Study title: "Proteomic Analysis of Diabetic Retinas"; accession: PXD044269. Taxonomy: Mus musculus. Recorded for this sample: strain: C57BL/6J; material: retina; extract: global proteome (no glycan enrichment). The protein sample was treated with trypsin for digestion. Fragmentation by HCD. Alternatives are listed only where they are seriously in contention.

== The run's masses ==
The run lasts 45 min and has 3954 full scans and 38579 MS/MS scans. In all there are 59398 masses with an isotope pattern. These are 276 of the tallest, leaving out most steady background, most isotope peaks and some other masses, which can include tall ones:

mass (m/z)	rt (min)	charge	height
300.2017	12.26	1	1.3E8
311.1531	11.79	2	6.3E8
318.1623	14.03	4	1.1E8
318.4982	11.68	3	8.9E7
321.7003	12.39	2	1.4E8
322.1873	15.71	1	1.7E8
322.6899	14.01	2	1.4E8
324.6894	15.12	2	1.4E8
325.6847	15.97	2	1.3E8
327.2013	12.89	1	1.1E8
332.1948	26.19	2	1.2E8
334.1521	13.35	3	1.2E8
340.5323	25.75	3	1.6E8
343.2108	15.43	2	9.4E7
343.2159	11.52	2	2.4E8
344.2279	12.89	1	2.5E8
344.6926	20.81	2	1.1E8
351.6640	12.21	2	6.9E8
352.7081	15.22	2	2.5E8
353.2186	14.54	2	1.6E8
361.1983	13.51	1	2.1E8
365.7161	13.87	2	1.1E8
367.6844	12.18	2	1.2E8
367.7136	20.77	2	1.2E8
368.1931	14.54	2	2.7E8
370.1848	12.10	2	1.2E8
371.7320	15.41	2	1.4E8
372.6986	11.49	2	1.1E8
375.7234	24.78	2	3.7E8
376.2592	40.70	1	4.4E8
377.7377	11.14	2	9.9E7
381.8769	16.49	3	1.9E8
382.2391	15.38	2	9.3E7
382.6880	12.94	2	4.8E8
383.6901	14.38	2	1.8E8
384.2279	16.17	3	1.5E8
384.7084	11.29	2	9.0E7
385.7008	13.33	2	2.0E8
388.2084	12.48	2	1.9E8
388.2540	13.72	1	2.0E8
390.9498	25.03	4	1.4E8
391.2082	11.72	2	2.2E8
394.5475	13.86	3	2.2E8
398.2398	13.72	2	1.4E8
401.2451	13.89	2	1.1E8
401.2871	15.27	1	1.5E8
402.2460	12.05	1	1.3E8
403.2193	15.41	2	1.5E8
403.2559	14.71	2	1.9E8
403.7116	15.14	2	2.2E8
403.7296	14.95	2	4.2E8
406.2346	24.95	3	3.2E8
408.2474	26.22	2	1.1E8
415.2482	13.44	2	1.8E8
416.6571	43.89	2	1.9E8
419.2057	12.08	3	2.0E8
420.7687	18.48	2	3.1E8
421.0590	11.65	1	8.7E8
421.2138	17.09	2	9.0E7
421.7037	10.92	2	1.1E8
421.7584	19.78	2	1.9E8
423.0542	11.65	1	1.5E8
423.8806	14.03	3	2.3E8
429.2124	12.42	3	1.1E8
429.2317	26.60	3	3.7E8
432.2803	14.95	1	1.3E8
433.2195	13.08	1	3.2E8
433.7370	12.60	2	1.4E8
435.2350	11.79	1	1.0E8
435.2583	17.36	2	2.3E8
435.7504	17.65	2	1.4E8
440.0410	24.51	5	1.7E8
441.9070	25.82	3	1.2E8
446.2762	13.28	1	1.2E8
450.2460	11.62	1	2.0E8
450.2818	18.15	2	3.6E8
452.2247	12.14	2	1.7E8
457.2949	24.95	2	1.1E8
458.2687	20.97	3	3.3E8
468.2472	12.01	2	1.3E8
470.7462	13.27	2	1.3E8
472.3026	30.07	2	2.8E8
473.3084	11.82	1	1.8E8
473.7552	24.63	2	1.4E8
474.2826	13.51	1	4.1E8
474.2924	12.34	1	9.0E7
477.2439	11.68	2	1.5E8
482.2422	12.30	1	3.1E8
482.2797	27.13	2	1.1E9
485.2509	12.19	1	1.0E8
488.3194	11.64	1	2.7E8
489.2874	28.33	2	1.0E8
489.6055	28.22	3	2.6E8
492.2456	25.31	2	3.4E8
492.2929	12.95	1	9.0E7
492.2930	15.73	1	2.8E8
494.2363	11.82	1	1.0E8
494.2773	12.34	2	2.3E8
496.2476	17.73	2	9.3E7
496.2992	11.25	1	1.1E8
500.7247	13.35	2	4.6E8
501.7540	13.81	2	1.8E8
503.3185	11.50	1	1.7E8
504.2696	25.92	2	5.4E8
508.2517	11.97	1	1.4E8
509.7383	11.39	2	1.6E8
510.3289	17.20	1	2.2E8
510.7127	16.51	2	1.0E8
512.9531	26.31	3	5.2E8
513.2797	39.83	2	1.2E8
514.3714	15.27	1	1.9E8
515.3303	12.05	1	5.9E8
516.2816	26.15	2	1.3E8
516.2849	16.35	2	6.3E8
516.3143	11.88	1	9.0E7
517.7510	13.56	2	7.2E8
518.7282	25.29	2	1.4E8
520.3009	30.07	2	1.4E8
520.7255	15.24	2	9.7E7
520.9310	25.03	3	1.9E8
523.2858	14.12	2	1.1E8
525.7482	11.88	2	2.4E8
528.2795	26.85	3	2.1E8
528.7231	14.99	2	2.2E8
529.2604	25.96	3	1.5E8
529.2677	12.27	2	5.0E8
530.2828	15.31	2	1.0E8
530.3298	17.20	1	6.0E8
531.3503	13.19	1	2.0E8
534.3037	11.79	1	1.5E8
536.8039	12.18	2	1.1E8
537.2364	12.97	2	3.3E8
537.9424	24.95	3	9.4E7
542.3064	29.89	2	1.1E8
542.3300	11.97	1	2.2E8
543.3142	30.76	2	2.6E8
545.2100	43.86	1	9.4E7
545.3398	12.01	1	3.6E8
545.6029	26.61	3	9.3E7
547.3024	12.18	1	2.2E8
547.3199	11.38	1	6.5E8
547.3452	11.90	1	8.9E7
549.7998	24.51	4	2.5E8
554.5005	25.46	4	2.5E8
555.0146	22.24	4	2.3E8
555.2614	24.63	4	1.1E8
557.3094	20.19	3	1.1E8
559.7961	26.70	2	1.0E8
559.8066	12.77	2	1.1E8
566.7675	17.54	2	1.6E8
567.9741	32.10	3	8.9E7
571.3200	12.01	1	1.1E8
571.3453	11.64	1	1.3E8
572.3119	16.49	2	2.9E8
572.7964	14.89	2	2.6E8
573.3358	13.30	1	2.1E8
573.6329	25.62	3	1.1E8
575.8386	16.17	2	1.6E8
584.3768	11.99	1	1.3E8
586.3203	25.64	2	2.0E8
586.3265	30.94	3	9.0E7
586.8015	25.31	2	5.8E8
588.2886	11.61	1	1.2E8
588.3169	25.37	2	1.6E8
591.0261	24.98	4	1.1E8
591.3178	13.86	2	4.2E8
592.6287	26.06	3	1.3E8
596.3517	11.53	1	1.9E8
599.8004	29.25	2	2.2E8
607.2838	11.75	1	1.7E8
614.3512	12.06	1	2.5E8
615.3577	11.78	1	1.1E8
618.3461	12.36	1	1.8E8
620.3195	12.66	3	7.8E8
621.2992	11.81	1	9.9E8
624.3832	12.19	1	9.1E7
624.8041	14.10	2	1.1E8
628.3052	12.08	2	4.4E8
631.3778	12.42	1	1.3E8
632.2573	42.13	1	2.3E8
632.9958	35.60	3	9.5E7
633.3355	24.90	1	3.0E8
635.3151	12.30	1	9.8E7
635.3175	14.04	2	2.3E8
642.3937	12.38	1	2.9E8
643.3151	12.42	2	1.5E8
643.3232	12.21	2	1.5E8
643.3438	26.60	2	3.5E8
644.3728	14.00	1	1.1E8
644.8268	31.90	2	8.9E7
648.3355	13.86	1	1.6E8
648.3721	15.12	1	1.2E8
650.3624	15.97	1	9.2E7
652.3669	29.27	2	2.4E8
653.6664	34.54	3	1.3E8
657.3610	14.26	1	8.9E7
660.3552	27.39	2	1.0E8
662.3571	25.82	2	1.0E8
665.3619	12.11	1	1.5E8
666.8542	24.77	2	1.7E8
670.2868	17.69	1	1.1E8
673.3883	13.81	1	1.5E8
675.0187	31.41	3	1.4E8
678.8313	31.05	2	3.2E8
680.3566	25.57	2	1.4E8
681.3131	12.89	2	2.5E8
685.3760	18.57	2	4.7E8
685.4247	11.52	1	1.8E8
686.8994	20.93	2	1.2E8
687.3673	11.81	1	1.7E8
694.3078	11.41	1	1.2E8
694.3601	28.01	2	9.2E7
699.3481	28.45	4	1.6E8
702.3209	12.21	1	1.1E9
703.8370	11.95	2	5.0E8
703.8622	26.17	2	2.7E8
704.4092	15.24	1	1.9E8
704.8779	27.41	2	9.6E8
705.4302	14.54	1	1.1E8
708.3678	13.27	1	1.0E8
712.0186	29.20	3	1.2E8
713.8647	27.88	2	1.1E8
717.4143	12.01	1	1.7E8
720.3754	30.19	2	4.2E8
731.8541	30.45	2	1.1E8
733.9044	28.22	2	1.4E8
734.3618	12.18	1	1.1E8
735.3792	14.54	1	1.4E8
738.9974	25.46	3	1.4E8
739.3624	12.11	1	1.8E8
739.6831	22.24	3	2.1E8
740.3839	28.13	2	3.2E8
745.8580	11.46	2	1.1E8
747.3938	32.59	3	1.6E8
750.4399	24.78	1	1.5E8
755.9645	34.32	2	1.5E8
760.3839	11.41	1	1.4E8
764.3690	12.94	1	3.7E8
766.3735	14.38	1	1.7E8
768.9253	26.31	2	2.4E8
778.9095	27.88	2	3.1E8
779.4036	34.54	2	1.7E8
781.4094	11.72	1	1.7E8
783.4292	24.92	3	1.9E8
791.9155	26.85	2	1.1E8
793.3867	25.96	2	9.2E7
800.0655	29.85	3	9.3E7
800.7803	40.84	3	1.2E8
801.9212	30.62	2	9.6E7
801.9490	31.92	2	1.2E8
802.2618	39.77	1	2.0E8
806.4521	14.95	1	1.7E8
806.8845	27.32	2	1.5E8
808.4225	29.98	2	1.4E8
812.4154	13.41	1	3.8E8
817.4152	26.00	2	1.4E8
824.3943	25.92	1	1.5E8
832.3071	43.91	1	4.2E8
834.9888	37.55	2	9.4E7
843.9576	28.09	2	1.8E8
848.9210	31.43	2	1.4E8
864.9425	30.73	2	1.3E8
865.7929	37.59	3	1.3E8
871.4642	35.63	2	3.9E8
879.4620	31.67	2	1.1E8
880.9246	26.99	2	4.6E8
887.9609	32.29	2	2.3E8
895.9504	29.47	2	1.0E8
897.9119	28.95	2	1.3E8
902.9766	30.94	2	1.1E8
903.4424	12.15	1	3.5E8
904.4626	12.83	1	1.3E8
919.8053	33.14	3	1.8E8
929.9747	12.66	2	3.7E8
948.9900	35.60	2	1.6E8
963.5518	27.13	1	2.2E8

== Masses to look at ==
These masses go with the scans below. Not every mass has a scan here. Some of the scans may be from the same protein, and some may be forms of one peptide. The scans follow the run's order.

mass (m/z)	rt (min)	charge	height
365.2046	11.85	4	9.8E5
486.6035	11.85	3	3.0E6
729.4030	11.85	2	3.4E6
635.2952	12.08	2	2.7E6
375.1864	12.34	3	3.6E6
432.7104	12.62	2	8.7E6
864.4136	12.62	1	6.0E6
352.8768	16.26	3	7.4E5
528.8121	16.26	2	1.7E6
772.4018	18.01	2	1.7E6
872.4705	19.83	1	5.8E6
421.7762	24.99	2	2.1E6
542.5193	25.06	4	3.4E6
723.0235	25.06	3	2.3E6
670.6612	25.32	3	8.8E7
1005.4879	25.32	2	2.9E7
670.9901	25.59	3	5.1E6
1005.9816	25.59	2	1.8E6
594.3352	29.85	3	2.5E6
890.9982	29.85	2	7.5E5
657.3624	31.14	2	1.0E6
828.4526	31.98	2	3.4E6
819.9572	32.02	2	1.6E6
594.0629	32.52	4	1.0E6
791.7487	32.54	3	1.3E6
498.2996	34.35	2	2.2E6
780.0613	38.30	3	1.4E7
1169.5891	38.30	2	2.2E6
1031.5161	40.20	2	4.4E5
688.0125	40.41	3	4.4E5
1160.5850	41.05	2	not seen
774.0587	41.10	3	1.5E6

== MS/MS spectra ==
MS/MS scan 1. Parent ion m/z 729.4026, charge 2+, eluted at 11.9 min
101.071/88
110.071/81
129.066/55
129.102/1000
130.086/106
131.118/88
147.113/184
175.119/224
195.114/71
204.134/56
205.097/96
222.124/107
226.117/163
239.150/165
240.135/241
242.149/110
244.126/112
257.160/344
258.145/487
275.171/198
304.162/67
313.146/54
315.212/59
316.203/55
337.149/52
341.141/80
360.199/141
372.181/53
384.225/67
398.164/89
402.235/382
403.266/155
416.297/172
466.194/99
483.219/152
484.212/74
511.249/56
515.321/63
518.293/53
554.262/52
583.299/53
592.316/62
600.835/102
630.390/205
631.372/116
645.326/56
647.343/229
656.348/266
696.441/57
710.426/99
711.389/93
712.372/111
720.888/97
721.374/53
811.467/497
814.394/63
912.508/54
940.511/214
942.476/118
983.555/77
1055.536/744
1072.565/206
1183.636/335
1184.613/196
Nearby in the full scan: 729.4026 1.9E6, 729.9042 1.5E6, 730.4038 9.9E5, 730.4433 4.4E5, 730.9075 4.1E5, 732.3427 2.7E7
Match: LQGK[Trimethyl]INDEDKQK (good, 85%)
Source protein: Heat shock cognate 71 kDa protein (Hspa8, P63017)
Interpreted peaks: 147.113 y(1), 275.171 y(2), 403.266 y(3), 518.293 y(4), 647.343 y(5), 242.149 b(2), 696.441 b(6), 811.467 b(7), 940.511 b(8), 1055.536 b(9), 1183.636 b(10), 592.316 b(10) 2+, 656.348 b(11) 2+, 129.102 y(1)-H2O, 130.086 y(1)-NH3, 257.160 y(2)-H2O, 258.145 y(2)-NH3, 912.508 a(8), 720.888 precursor-NH3 2+, 101.071 imm(Q)

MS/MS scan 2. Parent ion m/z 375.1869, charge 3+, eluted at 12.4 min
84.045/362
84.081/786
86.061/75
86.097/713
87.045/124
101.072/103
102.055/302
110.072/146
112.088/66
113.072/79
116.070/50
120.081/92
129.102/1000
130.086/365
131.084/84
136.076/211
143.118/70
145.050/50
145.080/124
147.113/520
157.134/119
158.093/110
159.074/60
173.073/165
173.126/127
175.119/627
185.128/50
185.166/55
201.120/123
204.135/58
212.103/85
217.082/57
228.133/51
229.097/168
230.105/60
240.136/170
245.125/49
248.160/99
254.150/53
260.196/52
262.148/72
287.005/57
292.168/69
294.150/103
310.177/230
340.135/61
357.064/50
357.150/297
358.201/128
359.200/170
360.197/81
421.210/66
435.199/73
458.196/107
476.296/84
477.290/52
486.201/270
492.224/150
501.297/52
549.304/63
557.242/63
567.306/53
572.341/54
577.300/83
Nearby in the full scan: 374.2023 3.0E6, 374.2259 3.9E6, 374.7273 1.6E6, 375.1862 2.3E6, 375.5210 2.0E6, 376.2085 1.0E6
Match: M[Oxidation]VQE[Dehydrated]AEKYK (tentative, 60%); else M[Oxidation]VQEAE[Dehydrated]KYK (speculative, 10%)
The fragments leave the site open.
Source protein: Heat shock cognate 71 kDa protein (Hspa8, P63017), if the peptide is right
Interpreted peaks under the best match: 147.113 y(1), 310.177 y(2), 567.306 y(4), 486.201 b(4), 557.242 b(5), 129.102 y(1)-H2O, 130.086 y(1)-NH3, 292.168 y(2)-H2O, 549.304 y(4)-H2O, 229.097 b(2)-H2O, 84.045 imm(E-H2O), 84.081 imm(K-NH3), 101.072 imm(Q), 102.055 imm(E), 136.076 imm(Y)

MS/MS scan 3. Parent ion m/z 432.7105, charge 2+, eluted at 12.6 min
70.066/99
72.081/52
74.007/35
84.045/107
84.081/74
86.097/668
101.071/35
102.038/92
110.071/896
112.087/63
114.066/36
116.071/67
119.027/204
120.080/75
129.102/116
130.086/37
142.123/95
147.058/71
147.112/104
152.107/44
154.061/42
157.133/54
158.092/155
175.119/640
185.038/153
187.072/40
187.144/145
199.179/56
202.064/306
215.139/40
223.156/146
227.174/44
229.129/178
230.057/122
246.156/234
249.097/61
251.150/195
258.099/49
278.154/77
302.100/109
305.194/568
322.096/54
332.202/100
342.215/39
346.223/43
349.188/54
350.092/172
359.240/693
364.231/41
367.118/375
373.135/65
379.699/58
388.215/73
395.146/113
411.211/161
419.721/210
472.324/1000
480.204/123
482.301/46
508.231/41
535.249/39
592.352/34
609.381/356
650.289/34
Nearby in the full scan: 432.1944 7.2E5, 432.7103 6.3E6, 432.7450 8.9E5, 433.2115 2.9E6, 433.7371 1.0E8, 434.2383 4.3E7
Match: LTDADAMK (good, 90%)
Source protein: ATP synthase F(1) complex subunit alpha, mitochondrial (Atp5f1a, Q03265)
Interpreted peaks: 147.112 y(1), 278.154 y(2), 349.188 y(3), 535.249 y(5), 650.289 y(6), 215.139 b(2), 129.102 y(1)-H2O, 130.086 y(1)-NH3, 187.144 a(2), 84.081 imm(K-NH3), 86.097 imm(L/I)

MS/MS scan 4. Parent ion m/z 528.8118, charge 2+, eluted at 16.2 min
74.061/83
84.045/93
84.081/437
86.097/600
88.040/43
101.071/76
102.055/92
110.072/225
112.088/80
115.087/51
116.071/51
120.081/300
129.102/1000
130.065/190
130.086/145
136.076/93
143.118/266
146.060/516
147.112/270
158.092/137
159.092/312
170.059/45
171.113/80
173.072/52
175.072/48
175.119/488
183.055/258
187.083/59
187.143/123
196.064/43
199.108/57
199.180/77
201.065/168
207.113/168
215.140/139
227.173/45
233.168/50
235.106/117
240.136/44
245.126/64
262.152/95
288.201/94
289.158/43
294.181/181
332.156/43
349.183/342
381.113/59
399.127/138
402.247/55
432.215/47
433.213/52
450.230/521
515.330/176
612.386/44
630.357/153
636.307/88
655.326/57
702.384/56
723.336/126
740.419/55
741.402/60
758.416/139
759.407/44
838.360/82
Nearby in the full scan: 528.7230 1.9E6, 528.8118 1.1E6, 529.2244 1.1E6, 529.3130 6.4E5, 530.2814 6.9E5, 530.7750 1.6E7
Match: GIKQDLINR (firm, 99%)
Source protein: SAP domain-containing ribonucleoprotein (Sarnp, Q9D1J3)
Interpreted peaks: 175.119 y(1), 289.158 y(2), 402.247 y(3), 515.330 y(4), 630.357 y(5), 758.416 y(6), 171.113 b(2), 158.092 y(1)-NH3, 143.118 a(2), 84.045 imm(Q-NH3), 84.081 imm(K-NH3), 86.097 imm(L/I), 88.040 imm(D), 101.071 imm(Q), 112.088 imm(R-NH3)

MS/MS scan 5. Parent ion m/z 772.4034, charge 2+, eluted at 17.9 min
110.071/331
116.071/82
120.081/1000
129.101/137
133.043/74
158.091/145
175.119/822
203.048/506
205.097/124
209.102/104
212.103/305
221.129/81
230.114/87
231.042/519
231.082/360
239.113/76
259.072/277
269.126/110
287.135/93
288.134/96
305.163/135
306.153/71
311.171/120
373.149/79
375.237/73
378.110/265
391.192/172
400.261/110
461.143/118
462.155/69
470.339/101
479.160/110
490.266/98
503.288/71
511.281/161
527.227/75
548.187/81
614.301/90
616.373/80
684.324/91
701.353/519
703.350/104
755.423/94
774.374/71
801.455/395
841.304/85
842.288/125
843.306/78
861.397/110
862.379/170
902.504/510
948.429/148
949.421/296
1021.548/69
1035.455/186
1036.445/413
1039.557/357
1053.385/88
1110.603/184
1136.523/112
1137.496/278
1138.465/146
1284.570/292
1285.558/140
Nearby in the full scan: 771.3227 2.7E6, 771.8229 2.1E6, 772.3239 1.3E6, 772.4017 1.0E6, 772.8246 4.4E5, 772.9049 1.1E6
Match: FGTQAHTGQLQSIR (firm, 99%)
Source protein: Beta-crystallin A2 (Cryba2, Q9JJV1)
Interpreted peaks: 175.119 y(1), 375.237 y(3), 503.288 y(4), 616.373 y(5), 801.455 y(7), 902.504 y(8), 1039.557 y(9), 1110.603 y(10), 205.097 b(2), 158.091 y(1)-NH3, 1021.548 y(9)-H2O, 511.281 y(9)-H2O 2+, 288.134 b(3)-H2O, 269.126 internal GTQ-H2O, 287.135 internal GTQ, 110.071 imm(H), 120.081 imm(F)

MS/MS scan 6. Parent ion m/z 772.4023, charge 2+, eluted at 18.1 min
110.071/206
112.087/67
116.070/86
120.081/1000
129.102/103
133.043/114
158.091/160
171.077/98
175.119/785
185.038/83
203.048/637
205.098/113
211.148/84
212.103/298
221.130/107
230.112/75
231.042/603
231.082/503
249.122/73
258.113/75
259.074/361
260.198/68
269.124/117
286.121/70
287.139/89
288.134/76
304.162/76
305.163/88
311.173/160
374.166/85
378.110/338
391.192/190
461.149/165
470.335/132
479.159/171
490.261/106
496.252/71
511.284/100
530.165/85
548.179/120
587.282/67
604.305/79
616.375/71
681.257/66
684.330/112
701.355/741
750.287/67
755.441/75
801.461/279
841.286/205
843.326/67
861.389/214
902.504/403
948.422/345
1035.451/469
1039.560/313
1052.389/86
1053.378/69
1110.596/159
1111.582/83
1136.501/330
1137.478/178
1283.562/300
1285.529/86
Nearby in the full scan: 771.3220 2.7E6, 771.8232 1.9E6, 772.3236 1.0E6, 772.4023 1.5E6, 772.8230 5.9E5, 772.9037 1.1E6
The same precursor as scan 5 and at about the same time. Shared peaks include that scan's b(2), y(1), y(5), y(7), y(8), y(9) and y(10).
Match: FGTQAHTGQLQSIR (firm, 99%)
Source protein: Beta-crystallin A2 (Cryba2, Q9JJV1)
Interpreted peaks: 175.119 y(1), 616.375 y(5), 801.461 y(7), 902.504 y(8), 1039.560 y(9), 1110.596 y(10), 205.098 b(2), 158.091 y(1)-NH3, 511.284 y(9)-H2O 2+, 288.134 b(3)-H2O, 110.071 imm(H), 112.087 imm(R-NH3), 120.081 imm(F)

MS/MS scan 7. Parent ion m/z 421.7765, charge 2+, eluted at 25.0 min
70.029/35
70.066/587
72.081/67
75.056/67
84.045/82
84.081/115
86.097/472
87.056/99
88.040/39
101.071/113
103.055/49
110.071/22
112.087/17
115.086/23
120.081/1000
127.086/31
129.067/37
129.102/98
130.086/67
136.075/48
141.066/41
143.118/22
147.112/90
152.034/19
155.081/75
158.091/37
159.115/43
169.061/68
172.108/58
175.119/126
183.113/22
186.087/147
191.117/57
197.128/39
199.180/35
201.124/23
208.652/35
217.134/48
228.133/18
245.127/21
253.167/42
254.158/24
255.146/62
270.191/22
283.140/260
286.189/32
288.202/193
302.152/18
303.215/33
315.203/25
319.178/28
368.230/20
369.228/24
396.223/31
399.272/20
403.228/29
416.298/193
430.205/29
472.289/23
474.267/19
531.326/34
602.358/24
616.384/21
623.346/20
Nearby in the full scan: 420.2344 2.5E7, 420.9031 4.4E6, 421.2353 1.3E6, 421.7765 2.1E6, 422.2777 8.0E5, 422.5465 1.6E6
Match: IIEARLK (fair, 80%)
Source protein: Proteasome subunit beta type-1 (Psmb1, O09061) (or a close relative), if the peptide is right
Interpreted peaks: 147.112 y(1), 416.298 y(3), 616.384 y(5), 129.102 y(1)-H2O, 130.086 y(1)-NH3, 399.272 y(3)-NH3, 199.180 a(2), 84.045 imm(E-H2O), 84.081 imm(K-NH3), 86.097 imm(L/I), 112.087 imm(R-NH3)

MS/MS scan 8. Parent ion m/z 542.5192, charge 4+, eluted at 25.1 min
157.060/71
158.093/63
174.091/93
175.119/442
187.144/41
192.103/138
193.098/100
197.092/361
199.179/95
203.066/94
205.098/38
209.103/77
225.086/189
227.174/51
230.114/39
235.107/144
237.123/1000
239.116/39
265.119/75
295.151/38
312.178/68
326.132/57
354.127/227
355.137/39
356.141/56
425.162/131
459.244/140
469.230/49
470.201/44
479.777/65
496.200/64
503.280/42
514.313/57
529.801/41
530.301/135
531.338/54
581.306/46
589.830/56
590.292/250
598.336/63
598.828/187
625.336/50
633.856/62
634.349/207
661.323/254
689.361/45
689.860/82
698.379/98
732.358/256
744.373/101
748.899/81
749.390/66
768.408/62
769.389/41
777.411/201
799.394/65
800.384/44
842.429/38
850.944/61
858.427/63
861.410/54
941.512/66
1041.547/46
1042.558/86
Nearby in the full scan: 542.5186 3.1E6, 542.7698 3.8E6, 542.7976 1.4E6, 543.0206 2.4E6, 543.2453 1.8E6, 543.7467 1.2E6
Match: TYSDFGTQAHTGQLQ[Deamidated]SIRR (tentative, 60%); else TYSDFGTQAHTGQ[Deamidated]LQSIRR (speculative, 35%)
The fragments leave the site open.
Source protein: Beta-crystallin A2 (Cryba2, Q9JJV1)
Interpreted peaks under the best match: 175.119 y(1), 531.338 y(4), 479.777 y(8) 2+, 530.301 y(9) 2+, 598.828 y(10) 2+, 634.349 y(11) 2+, 698.379 y(12) 2+, 748.899 y(13) 2+, 777.411 y(14) 2+, 850.944 y(15) 2+, 265.119 b(2), 158.093 y(1)-NH3, 514.313 y(4)-NH3, 941.512 y(8)-NH3, 1042.558 y(9)-NH3, 589.830 y(10)-H2O 2+, 625.336 y(11)-H2O 2+, 689.860 y(12)-NH3 2+, 768.408 y(14)-H2O 2+, 842.429 y(15)-NH3 2+, 237.123 a(2), 203.066 internal SD, 205.098 internal FG, 209.103 internal AH, 230.114 internal TQ, 239.116 internal HT

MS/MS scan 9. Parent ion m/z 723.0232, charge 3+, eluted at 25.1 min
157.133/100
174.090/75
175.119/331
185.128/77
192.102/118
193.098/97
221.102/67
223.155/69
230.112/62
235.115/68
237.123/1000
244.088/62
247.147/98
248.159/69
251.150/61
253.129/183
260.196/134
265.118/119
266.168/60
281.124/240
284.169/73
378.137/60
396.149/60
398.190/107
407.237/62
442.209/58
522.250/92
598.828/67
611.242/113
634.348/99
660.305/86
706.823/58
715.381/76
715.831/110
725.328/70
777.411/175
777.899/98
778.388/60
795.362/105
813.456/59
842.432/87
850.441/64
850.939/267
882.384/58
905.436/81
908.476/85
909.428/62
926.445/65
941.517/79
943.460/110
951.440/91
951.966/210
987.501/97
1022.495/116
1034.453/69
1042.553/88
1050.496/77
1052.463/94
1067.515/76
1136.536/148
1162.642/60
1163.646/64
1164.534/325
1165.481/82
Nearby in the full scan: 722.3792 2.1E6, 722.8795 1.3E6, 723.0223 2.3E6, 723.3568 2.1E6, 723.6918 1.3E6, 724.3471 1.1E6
Match: TYSDFGTQAHTGQLQ[Deamidated]SIRR (tentative, 50%); else TYSDFGTQAHTGQ[Deamidated]LQSIRR (speculative, 35%)
The fragments leave the site open.
Source protein: Beta-crystallin A2 (Cryba2, Q9JJV1)
Interpreted peaks under the best match: 175.119 y(1), 266.168 y(4) 2+, 598.828 y(10) 2+, 634.348 y(11) 2+, 777.411 y(14) 2+, 850.939 y(15) 2+, 951.966 y(17) 2+, 265.118 b(2), 941.517 y(8)-NH3, 1042.553 y(9)-NH3, 842.432 y(15)-NH3 2+, 943.460 y(17)-NH3 2+, 237.123 a(2)

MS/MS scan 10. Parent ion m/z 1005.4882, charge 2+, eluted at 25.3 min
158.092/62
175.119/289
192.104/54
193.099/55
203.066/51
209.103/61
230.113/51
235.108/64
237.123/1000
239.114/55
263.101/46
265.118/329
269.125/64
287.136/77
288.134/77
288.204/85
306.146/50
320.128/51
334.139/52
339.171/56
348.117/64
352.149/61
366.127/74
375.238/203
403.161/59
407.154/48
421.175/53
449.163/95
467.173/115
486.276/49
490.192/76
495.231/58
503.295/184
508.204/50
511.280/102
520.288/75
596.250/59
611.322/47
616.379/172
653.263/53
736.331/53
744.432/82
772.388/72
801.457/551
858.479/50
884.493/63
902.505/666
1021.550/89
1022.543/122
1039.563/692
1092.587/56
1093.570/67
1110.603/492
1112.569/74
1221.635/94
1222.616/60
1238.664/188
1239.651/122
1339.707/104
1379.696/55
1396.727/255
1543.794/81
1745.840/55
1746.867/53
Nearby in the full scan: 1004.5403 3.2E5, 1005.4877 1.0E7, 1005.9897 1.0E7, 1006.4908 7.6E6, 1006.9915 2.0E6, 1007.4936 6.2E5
Compared with scan 5, the neutral mass is about 466.17 Da heavier. The peaks in common include that scan's y(1), y(3), y(4), y(5), y(7), y(8), y(9) and y(10).
Match: TYSDFGTQAHTGQLQSIR (firm, 99%)
Source protein: Beta-crystallin A2 (Cryba2, Q9JJV1)
Interpreted peaks: 175.119 y(1), 288.204 y(2), 375.238 y(3), 503.295 y(4), 616.379 y(5), 744.432 y(6), 801.457 y(7), 902.505 y(8), 1039.563 y(9), 520.288 y(9) 2+, 1110.603 y(10), 1238.664 y(11), 1339.707 y(12), 1396.727 y(13), 1543.794 y(14), 1745.840 y(16), 265.118 b(2), 352.149 b(3), 467.173 b(4), 158.092 y(1)-NH3, 884.493 y(8)-H2O, 1021.550 y(9)-H2O, 1022.543 y(9)-NH3, 511.280 y(9)-H2O 2+, 1092.587 y(10)-H2O, 1093.570 y(10)-NH3, 1221.635 y(11)-NH3, 611.322 y(11)-NH3 2+, 1379.696 y(13)-NH3, 334.139 b(3)-H2O, 449.163 b(4)-H2O, 653.263 b(6)-H2O, 596.250 b(11)-H2O 2+, 237.123 a(2), 203.066 internal SD, 209.103 internal AH, 230.113 internal TQ, 235.108 internal DF-CO, 239.114 internal HT, 263.101 internal DF, 269.125 internal GTQ-H2O, 287.136 internal GTQ, 288.134 internal FGT-H2O, 306.146 internal FGT, 348.117 internal YSD-H2O, 366.127 internal YSD, 407.154 internal SDFG

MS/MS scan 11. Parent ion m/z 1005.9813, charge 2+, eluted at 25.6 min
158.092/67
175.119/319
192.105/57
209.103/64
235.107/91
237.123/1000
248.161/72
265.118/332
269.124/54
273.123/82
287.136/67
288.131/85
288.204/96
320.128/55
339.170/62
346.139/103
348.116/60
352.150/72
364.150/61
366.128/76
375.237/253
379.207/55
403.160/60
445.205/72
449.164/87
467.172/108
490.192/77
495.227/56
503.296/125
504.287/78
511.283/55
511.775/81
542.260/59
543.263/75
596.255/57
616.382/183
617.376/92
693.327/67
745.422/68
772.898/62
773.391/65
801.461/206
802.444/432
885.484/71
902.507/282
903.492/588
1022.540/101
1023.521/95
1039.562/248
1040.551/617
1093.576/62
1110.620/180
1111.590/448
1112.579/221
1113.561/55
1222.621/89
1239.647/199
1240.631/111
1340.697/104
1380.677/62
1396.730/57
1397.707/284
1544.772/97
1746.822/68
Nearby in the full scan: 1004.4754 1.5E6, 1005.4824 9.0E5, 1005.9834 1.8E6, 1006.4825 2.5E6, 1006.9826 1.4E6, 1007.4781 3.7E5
Against scan 10, this peptide measures about 0.99 Da heavier. Recurring here: scan 10's b(2), b(3), b(4), y(1), y(2), y(3), y(4) and y(5). Shifted by that mass: scan 10's y(6) to 745.422, y(7) to 802.444, y(8) to 903.492, y(9) to 1040.551, y(10) to 1111.590.
Match: TYSDFGTQAHTGQ[Deamidated]LQSIR (firm, 98%)
Source protein: Beta-crystallin A2 (Cryba2, Q9JJV1)
Interpreted peaks: 175.119 y(1), 288.204 y(2), 375.237 y(3), 503.296 y(4), 616.382 y(5), 745.422 y(6), 802.444 y(7), 903.492 y(8), 1040.551 y(9), 1111.590 y(10), 1239.647 y(11), 1340.697 y(12), 1397.707 y(13), 1544.772 y(14), 772.898 y(14) 2+, 1746.822 y(16), 265.118 b(2), 352.150 b(3), 467.172 b(4), 158.092 y(1)-NH3, 885.484 y(8)-H2O, 1022.540 y(9)-H2O, 1023.521 y(9)-NH3, 511.775 y(9)-H2O 2+, 1093.576 y(10)-H2O, 1222.621 y(11)-NH3, 1380.677 y(13)-NH3, 449.164 b(4)-H2O, 596.255 b(11)-H2O 2+, 237.123 a(2), 209.103 internal AH, 269.124 internal GTQ-H2O, 287.136 internal GTQ, 320.128 internal DFG, 366.128 internal YSD

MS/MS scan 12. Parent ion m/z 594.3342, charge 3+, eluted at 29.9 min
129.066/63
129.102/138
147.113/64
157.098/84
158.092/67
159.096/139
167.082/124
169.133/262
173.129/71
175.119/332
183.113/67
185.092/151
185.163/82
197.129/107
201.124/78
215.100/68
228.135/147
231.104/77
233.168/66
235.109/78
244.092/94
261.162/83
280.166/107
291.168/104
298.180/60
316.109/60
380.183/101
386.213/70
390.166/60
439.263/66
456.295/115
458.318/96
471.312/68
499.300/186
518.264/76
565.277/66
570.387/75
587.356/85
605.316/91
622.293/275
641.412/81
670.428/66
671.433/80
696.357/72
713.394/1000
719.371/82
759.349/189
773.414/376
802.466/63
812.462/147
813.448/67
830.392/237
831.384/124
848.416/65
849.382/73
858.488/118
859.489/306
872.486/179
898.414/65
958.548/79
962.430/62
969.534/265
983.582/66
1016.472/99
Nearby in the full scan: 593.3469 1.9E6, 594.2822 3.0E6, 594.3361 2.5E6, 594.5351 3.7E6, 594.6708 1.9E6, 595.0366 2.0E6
Match: RTGAIVDVPVGEELLGR (firm, 99%)
Source protein: ATP synthase F(1) complex subunit alpha, mitochondrial (Atp5f1a, Q03265)
Interpreted peaks: 175.119 y(1), 587.356 y(5), 773.414 y(7), 872.486 y(8), 969.534 y(9), 158.092 b(3) 2+, 386.213 b(4), 499.300 b(5), 713.394 b(7), 812.462 b(8)
Probable second peptide in the scan: KM[Oxidation]EIVDDDVPSLWAHGFQDR, 4+, precursor 594.28. Ions: 518.264 b(4), 565.277 y(4), 622.293 y(5), 759.349 y(6), 830.392 y(7), 1016.472 y(8)

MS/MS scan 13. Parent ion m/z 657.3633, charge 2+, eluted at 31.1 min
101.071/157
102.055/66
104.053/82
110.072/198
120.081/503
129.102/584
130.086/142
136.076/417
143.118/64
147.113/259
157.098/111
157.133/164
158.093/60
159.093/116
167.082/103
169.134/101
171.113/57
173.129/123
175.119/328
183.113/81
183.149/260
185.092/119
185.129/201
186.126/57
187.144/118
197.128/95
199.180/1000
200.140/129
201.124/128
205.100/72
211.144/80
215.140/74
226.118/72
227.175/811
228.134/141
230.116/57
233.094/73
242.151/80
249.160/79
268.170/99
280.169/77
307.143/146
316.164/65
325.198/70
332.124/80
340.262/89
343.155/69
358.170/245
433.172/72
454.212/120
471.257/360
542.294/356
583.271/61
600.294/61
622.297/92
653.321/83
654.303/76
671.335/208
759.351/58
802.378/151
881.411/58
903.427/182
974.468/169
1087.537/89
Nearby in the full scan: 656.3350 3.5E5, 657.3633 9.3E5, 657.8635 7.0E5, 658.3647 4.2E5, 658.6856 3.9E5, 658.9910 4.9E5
Match: LLLATMEALN[Ammonia-loss]GGK (fair, 70%)
Source protein: Aldehyde dehydrogenase 1A1 (Aldh1a1, P24549), if the peptide is right
Interpreted peaks: 147.113 y(1), 358.170 y(4), 471.257 y(5), 542.294 y(6), 671.335 y(7), 802.378 y(8), 903.427 y(9), 974.468 y(10), 1087.537 y(11), 227.175 b(2), 340.262 b(3), 129.102 y(1)-H2O, 130.086 y(1)-NH3, 653.321 y(7)-H2O, 654.303 y(7)-NH3, 199.180 a(2), 157.133 internal LA-CO, 185.129 internal LA, 205.100 internal TM-CO, 233.094 internal TM, 433.172 internal ATME, 102.055 imm(E), 104.053 imm(M)

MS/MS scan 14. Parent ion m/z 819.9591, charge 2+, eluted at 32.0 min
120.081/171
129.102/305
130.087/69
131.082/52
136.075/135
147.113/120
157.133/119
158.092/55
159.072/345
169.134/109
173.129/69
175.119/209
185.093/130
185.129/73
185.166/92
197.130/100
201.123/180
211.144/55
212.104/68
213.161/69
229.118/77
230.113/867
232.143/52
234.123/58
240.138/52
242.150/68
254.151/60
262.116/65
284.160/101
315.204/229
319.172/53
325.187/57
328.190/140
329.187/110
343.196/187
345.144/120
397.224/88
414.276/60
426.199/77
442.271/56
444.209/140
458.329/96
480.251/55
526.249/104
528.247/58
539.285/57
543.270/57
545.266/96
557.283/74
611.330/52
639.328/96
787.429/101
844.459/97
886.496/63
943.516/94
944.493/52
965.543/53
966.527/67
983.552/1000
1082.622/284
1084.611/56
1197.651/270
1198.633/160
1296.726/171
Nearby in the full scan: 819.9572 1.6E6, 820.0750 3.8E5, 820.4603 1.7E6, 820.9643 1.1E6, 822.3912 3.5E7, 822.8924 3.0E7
Match: TGAIVDVPVGEE[Methyl]LLGR (tentative, 45%); else TGAIVDVPVGE[Methyl]ELLGR (tentative, 45%)
The fragments leave the site open.
Source protein: ATP synthase F(1) complex subunit alpha, mitochondrial (Atp5f1a, Q03265)
Interpreted peaks under the best match: 175.119 y(1), 232.143 y(2), 787.429 y(7), 886.496 y(8), 983.552 y(9), 1082.622 y(10), 1197.651 y(11), 1296.726 y(12), 230.113 b(3), 343.196 b(4), 442.271 b(5), 557.283 b(6), 158.092 y(1)-NH3, 965.543 y(9)-H2O, 966.527 y(9)-NH3, 212.104 b(3)-H2O, 325.187 b(4)-H2O, 539.285 b(6)-H2O, 131.082 a(2), 315.204 a(4), 157.133 internal AI-CO, 169.134 internal VP-CO, 185.129 internal AI, 185.166 internal IV-CO, 197.130 internal VP, 213.161 internal IV, 242.150 internal GAI, 254.151 internal PVG, 526.249 internal PVGEE[Methyl]

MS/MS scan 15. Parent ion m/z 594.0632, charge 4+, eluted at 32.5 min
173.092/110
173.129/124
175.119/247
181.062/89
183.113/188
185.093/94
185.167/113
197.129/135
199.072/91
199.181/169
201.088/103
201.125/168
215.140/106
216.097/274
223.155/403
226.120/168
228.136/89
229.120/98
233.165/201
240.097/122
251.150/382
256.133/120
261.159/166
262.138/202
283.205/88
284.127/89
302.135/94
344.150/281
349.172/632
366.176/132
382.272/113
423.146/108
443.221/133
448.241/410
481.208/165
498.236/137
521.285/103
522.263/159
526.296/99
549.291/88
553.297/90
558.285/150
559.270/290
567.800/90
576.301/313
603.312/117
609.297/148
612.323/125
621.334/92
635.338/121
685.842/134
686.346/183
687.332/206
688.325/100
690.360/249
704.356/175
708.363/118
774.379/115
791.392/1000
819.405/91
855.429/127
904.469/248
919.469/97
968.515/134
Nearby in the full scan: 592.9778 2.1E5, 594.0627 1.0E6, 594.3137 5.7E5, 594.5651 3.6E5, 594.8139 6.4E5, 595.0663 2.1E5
Match: HIDDKVFLTTAEVISQQVSDK (firm, 99%)
Source protein: NADP-dependent malic enzyme (Me1, P06801)
Interpreted peaks: 262.138 y(2), 349.172 y(3), 448.241 y(4), 576.301 y(5), 704.356 y(6), 791.392 y(7), 904.469 y(8), 251.150 b(2), 366.176 b(3), 481.208 b(4), 609.297 b(5), 708.363 b(6), 855.429 b(7), 968.515 b(8), 621.334 b(11) 2+, 685.842 b(12) 2+, 558.285 y(5)-H2O, 559.270 y(5)-NH3, 686.346 y(6)-H2O, 687.332 y(6)-NH3, 690.360 b(6)-H2O, 612.323 b(11)-H2O 2+, 223.155 a(2), 173.092 internal TA, 173.129 internal IS-CO, 183.113 internal IS-H2O, 197.129 internal LT-H2O, 201.088 internal AE, 201.125 internal IS, 215.140 internal LT, 216.097 internal SQ, 229.120 internal ID, 233.165 internal FL-CO, 261.159 internal FL, 302.135 internal TAE, 443.221 internal SQQV

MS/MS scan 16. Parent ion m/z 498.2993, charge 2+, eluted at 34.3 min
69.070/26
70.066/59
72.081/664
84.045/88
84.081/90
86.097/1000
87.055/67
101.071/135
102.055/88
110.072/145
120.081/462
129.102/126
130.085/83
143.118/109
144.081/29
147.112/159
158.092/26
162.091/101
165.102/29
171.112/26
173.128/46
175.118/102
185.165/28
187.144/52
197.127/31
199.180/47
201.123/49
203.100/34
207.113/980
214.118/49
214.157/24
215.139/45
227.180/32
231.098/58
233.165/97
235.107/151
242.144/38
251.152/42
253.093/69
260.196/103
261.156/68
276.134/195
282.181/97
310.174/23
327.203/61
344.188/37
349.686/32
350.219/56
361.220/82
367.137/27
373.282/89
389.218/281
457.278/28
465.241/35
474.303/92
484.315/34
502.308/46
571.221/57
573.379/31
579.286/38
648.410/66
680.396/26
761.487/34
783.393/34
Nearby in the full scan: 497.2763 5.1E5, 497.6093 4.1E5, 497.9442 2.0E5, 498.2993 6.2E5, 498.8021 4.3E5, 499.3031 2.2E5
Match: SFLFQLLK (fair, 70%)
Source protein: Cyclin-dependent kinase 5 (Cdk5, P49615), if the peptide is right
Interpreted peaks: 147.112 y(1), 260.196 y(2), 373.282 y(3), 648.410 y(5), 761.487 y(6), 235.107 b(2), 129.102 y(1)-H2O, 130.085 y(1)-NH3, 484.315 y(4)-NH3, 207.113 a(2), 276.134 internal FQ, 389.218 internal LFQ, 84.045 imm(Q-NH3), 84.081 imm(K-NH3), 86.097 imm(L/I), 101.071 imm(Q), 120.081 imm(F)

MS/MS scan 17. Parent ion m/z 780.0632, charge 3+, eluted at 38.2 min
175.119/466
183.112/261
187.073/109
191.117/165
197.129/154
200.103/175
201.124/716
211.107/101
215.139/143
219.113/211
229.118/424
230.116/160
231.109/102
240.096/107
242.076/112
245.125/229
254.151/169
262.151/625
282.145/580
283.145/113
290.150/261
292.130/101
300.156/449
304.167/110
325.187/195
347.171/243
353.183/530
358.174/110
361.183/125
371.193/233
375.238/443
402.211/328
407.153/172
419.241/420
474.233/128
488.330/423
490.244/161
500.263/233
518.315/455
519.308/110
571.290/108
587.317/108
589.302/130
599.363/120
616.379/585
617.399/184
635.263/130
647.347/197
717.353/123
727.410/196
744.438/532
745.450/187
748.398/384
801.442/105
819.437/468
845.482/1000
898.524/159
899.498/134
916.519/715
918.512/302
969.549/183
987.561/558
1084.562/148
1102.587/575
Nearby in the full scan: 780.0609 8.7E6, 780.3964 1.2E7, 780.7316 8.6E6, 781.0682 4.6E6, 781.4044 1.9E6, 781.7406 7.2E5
Match: EVAAFAQFGSDLDAATQQLLSR (firm, 99%)
Source protein: ATP synthase F(1) complex subunit alpha, mitochondrial (Atp5f1a, Q03265)
Interpreted peaks: 175.119 y(1), 262.151 y(2), 375.238 y(3), 616.379 y(5), 744.438 y(6), 845.482 y(7), 916.519 y(8), 987.561 y(9), 1102.587 y(10), 229.118 b(2), 300.156 b(3), 371.193 b(4), 589.302 b(6), 717.353 b(7), 245.125 y(2)-NH3, 727.410 y(6)-NH3, 898.524 y(8)-H2O, 899.498 y(8)-NH3, 969.549 y(9)-H2O, 1084.562 y(10)-H2O, 211.107 b(2)-H2O, 282.145 b(3)-H2O, 353.183 b(4)-H2O, 571.290 b(6)-H2O, 201.124 a(2), 187.073 internal DA, 191.117 internal AF-CO, 200.103 internal AQ, 219.113 internal AF, 230.116 internal TQ, 290.150 internal AAF, 292.130 internal FGS, 347.171 internal FAQ, 358.174 internal TQQ

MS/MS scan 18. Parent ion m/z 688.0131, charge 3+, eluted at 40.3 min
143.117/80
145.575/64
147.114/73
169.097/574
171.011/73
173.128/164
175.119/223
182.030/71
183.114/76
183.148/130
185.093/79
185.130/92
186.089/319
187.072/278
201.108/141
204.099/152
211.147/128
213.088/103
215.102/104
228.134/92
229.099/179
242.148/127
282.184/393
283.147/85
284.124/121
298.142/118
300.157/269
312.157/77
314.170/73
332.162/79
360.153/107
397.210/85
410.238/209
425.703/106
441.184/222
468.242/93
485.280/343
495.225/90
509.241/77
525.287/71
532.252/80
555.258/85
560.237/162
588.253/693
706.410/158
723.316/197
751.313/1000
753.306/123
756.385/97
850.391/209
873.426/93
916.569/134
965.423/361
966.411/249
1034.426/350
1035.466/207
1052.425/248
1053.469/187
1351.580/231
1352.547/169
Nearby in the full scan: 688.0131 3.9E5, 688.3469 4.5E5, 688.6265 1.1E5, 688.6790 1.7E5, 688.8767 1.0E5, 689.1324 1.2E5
Match: M[Oxidation]VPD[Dehydrated]FYVDSIADLLPALQG (fair, 80%)
Source protein: Glycerol-3-phosphate phosphatase (Pgp, Q8CHP8), if the peptide is right
Interpreted peaks: 204.099 y(2), 485.280 y(5), 441.184 b(4), 588.253 b(5), 751.313 b(6), 850.391 b(7), 965.423 b(8), 1052.425 b(9), 1351.580 b(12), 186.089 y(2)-H2O, 187.072 y(2)-NH3, 300.157 y(3)-NH3, 468.242 y(5)-NH3, 183.114 b(2)-CH4SO, 229.099 b(2)-H2O, 1034.426 b(9)-H2O, 169.097 internal PA, 185.130 internal IA, 211.147 internal LP, 215.102 internal VD, 282.184 internal LPA

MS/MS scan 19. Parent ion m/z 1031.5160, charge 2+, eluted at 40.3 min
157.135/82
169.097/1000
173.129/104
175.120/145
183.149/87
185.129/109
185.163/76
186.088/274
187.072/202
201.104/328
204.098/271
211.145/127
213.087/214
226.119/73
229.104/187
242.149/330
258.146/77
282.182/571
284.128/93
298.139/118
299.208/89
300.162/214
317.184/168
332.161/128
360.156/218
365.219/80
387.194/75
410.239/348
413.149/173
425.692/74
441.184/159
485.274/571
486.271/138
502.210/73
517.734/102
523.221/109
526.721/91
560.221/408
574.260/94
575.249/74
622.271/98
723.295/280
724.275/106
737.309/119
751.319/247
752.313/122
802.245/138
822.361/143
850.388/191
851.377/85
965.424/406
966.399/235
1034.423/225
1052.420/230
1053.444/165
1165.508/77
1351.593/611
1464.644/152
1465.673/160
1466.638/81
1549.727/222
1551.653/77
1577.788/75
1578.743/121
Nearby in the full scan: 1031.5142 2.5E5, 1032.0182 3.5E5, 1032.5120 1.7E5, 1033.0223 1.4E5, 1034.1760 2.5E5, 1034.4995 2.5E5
Match: M[Oxidation]VPD[Dehydrated]FYVDSIADLLPALQG (fair, 75%)
Source protein: Glycerol-3-phosphate phosphatase (Pgp, Q8CHP8), if the peptide is right
Interpreted peaks: 204.098 y(2), 317.184 y(3), 485.274 y(5), 441.184 b(4), 751.319 b(6), 850.388 b(7), 965.424 b(8), 1052.420 b(9), 1165.508 b(10), 1351.593 b(12), 1464.644 b(13), 186.088 y(2)-H2O, 187.072 y(2)-NH3, 229.104 b(2)-H2O, 1034.423 b(9)-H2O, 282.182 internal LPA, 410.239 internal PALQ

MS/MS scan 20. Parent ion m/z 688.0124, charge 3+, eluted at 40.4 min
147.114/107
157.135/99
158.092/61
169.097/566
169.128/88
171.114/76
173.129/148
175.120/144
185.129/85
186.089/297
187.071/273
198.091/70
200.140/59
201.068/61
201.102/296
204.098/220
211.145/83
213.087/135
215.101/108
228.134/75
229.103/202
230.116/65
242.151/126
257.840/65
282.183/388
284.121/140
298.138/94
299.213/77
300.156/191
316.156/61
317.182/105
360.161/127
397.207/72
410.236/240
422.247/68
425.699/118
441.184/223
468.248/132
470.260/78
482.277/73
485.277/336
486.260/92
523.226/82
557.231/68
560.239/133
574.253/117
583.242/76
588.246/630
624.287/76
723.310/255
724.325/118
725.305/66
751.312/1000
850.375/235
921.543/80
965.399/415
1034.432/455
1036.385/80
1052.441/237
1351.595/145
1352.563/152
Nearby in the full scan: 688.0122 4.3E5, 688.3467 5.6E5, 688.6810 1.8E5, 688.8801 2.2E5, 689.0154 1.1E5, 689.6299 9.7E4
Match: M[Oxidation]VPD[Dehydrated]FYVDSIADLLPALQG (fair, 75%)
Source protein: Glycerol-3-phosphate phosphatase (Pgp, Q8CHP8), if the peptide is right
Interpreted peaks: 204.098 y(2), 317.182 y(3), 485.277 y(5), 441.184 b(4), 588.246 b(5), 751.312 b(6), 850.375 b(7), 965.399 b(8), 1052.441 b(9), 1351.595 b(12), 186.089 y(2)-H2O, 187.071 y(2)-NH3, 300.156 y(3)-NH3, 468.248 y(5)-NH3, 229.103 b(2)-H2O, 1034.432 b(9)-H2O, 157.135 internal IA-CO, 169.097 internal PA, 185.129 internal IA, 211.145 internal LP, 215.101 internal VD, 242.151 internal LQ, 282.183 internal LPA

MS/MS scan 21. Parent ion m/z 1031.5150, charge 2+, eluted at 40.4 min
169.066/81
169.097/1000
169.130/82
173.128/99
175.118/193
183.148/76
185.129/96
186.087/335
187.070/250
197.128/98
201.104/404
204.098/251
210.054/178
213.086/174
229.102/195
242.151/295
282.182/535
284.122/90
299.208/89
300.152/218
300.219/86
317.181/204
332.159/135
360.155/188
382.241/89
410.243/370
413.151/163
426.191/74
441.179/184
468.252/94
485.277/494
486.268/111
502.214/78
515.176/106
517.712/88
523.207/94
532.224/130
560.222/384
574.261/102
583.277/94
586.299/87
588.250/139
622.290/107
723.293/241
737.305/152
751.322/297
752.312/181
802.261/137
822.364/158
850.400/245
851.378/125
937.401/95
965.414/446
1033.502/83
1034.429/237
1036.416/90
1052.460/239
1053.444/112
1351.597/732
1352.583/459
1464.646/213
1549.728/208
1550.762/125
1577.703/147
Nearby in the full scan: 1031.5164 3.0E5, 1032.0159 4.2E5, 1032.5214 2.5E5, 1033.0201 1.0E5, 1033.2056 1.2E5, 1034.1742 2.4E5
Match: M[Oxidation]VPD[Dehydrated]FYVDSIADLLPALQG (fair, 70%)
Source protein: Glycerol-3-phosphate phosphatase (Pgp, Q8CHP8), if the peptide is right
Interpreted peaks: 204.098 y(2), 317.181 y(3), 485.277 y(5), 441.179 b(4), 588.250 b(5), 751.322 b(6), 965.414 b(8), 1052.460 b(9), 1351.597 b(12), 1464.646 b(13), 186.087 y(2)-H2O, 187.070 y(2)-NH3, 300.152 y(3)-NH3, 468.252 y(5)-NH3, 229.102 b(2)-H2O, 1034.429 b(9)-H2O, 282.182 internal LPA, 410.243 internal PALQ

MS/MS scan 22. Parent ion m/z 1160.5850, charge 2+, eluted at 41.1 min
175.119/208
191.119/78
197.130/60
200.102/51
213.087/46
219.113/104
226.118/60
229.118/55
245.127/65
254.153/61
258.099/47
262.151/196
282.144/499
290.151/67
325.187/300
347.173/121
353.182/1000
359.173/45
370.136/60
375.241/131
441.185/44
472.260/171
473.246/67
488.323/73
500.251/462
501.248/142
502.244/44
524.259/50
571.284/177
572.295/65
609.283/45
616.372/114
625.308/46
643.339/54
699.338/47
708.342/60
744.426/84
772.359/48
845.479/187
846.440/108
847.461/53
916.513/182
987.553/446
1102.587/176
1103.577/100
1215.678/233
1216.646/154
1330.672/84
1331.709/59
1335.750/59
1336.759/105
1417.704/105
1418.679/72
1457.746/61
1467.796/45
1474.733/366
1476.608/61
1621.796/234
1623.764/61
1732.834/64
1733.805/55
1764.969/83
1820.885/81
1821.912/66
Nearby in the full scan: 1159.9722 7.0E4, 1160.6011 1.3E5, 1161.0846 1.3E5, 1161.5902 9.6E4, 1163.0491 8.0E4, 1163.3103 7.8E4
Relative to scan 17, this peptide measures about 18.01 Da lighter. The peaks in common include that scan's y(2), y(3), y(5), y(6), y(7), y(8), y(9) and y(10). Shifted by that mass: scan 17's b(3) to 282.144, b(4) to 353.182, b(6) to 571.284, b(7) to 699.338.
Match: [Glu->pyro-Glu]-EVAAFAQFGSDLDAATQQLLSR (fair, 75%)
Source protein: ATP synthase F(1) complex subunit alpha, mitochondrial (Atp5f1a, Q03265), if the peptide is right
Interpreted peaks: 175.119 y(1), 262.151 y(2), 375.241 y(3), 488.323 y(4), 616.372 y(5), 744.426 y(6), 845.479 y(7), 916.513 y(8), 987.553 y(9), 1102.587 y(10), 1215.678 y(11), 1330.672 y(12), 1417.704 y(13), 1474.733 y(14), 1621.796 y(15), 1820.885 y(17), 282.144 b(3), 353.182 b(4), 500.251 b(5), 571.284 b(6), 699.338 b(7), 245.127 y(2)-NH3, 1457.746 y(14)-NH3, 1732.834 y(16)-NH3, 254.153 a(3), 325.187 a(4), 191.119 internal AF-CO, 200.102 internal AQ, 219.113 internal AF, 229.118 internal DL, 290.151 internal AAF

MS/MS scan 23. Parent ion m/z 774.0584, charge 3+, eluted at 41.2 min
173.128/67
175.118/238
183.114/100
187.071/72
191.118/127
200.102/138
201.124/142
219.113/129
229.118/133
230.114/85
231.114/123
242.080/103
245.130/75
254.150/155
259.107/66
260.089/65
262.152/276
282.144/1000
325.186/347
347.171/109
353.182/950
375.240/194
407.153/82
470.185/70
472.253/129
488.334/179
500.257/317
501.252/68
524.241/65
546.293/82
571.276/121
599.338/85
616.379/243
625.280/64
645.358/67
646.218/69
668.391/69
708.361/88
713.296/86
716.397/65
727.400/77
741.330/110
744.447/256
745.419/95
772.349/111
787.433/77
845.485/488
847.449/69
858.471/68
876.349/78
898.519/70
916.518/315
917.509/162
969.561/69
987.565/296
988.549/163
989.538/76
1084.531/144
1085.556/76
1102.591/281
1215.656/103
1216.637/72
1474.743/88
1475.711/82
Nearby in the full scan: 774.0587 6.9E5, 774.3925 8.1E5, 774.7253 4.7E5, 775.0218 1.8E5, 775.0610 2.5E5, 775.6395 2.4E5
Relative to scan 17, this peptide measures about 18.01 Da lighter. Shared peaks include that scan's y(2), y(3), y(5), y(6), y(7), y(8), y(9) and y(10). Shifted by that mass: that scan's b(3) to 282.144, b(4) to 353.182.
Match: [Glu->pyro-Glu]-EVAAFAQFGSDLDAATQQLLSR (fair, 65%)
Source protein: ATP synthase F(1) complex subunit alpha, mitochondrial (Atp5f1a, Q03265), if the peptide is right
Interpreted peaks: 175.118 y(1), 262.152 y(2), 375.240 y(3), 616.379 y(5), 744.447 y(6), 845.485 y(7), 916.518 y(8), 987.565 y(9), 1102.591 y(10), 1215.656 y(11), 1474.743 y(14), 282.144 b(3), 353.182 b(4), 500.257 b(5), 727.400 y(6)-NH3, 898.519 y(8)-H2O, 969.561 y(9)-H2O, 1085.556 y(10)-NH3, 599.338 y(11)-H2O 2+, 183.114 a(2), 254.150 a(3), 325.186 a(4), 472.253 a(5), 173.128 internal LS-CO, 187.071 internal DA, 191.118 internal AF-CO, 200.102 internal AQ, 201.124 internal LS, 219.113 internal AF, 229.118 internal DL, 230.114 internal TQ, 242.080 internal GSD-H2O, 260.089 internal GSD, 347.171 internal FAQ

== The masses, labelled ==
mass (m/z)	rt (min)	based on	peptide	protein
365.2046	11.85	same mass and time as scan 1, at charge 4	LQGK[Trimethyl]INDEDKQK	Hspa8
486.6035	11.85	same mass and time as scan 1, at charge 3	LQGK[Trimethyl]INDEDKQK	Hspa8
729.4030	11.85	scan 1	LQGK[Trimethyl]INDEDKQK	Hspa8
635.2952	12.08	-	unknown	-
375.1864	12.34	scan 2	M[Oxidation]VQE[Dehydrated]AEKYK (uncertain)	Hspa8, if the peptide is right
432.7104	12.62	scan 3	LTDADAMK	Atp5f1a
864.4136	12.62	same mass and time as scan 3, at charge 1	LTDADAMK	Atp5f1a
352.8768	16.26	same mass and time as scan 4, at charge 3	GIKQDLINR	Sarnp
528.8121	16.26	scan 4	GIKQDLINR	Sarnp
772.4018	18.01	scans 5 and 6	FGTQAHTGQLQSIR	Cryba2
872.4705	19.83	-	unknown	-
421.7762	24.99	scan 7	IIEARLK (uncertain)	Psmb1 (or a close relative), if the peptide is right
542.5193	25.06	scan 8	TYSDFGTQAHTGQLQ[Deamidated]SIRR (site uncertain)	Cryba2
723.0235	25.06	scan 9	TYSDFGTQAHTGQLQ[Deamidated]SIRR (site uncertain)	Cryba2
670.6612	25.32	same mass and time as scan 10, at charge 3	TYSDFGTQAHTGQLQSIR	Cryba2
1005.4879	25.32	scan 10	TYSDFGTQAHTGQLQSIR	Cryba2
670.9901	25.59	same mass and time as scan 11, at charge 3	TYSDFGTQAHTGQ[Deamidated]LQSIR	Cryba2
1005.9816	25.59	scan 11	TYSDFGTQAHTGQ[Deamidated]LQSIR	Cryba2
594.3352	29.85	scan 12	RTGAIVDVPVGEELLGR	Atp5f1a
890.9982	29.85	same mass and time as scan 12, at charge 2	RTGAIVDVPVGEELLGR	Atp5f1a
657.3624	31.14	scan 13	LLLATMEALN[Ammonia-loss]GGK (uncertain)	Aldh1a1, if the peptide is right
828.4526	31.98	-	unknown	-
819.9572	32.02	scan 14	TGAIVDVPVGEE[Methyl]LLGR (site uncertain)	Atp5f1a
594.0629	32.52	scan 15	HIDDKVFLTTAEVISQQVSDK	Me1
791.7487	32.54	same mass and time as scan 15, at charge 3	HIDDKVFLTTAEVISQQVSDK	Me1
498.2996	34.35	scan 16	SFLFQLLK (uncertain)	Cdk5, if the peptide is right
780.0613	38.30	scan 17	EVAAFAQFGSDLDAATQQLLSR	Atp5f1a
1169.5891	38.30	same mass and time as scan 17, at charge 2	EVAAFAQFGSDLDAATQQLLSR	Atp5f1a
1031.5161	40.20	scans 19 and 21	M[Oxidation]VPD[Dehydrated]FYVDSIADLLPALQG (uncertain)	Pgp, if the peptide is right
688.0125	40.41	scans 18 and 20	M[Oxidation]VPD[Dehydrated]FYVDSIADLLPALQG (uncertain)	Pgp, if the peptide is right
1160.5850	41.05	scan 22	[Glu->pyro-Glu]-EVAAFAQFGSDLDAATQQLLSR (uncertain)	Atp5f1a, if the peptide is right
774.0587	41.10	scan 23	[Glu->pyro-Glu]-EVAAFAQFGSDLDAATQQLLSR (uncertain)	Atp5f1a, if the peptide is right

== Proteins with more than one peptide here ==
- Scans 3, 12, 14 and 17: 4 peptides of ATP synthase F(1) complex subunit alpha, mitochondrial (Atp5f1a, Q03265). These scans cover residues 133-149, 263-270 and 442-463 of its 553 residues. Scans 22 and 23 may belong here too.
- Scans 5, 6, 8, 9, 10 and 11: 3 peptides of Beta-crystallin A2 (Cryba2, Q9JJV1). These scans cover residues 176-194 of its 197 residues.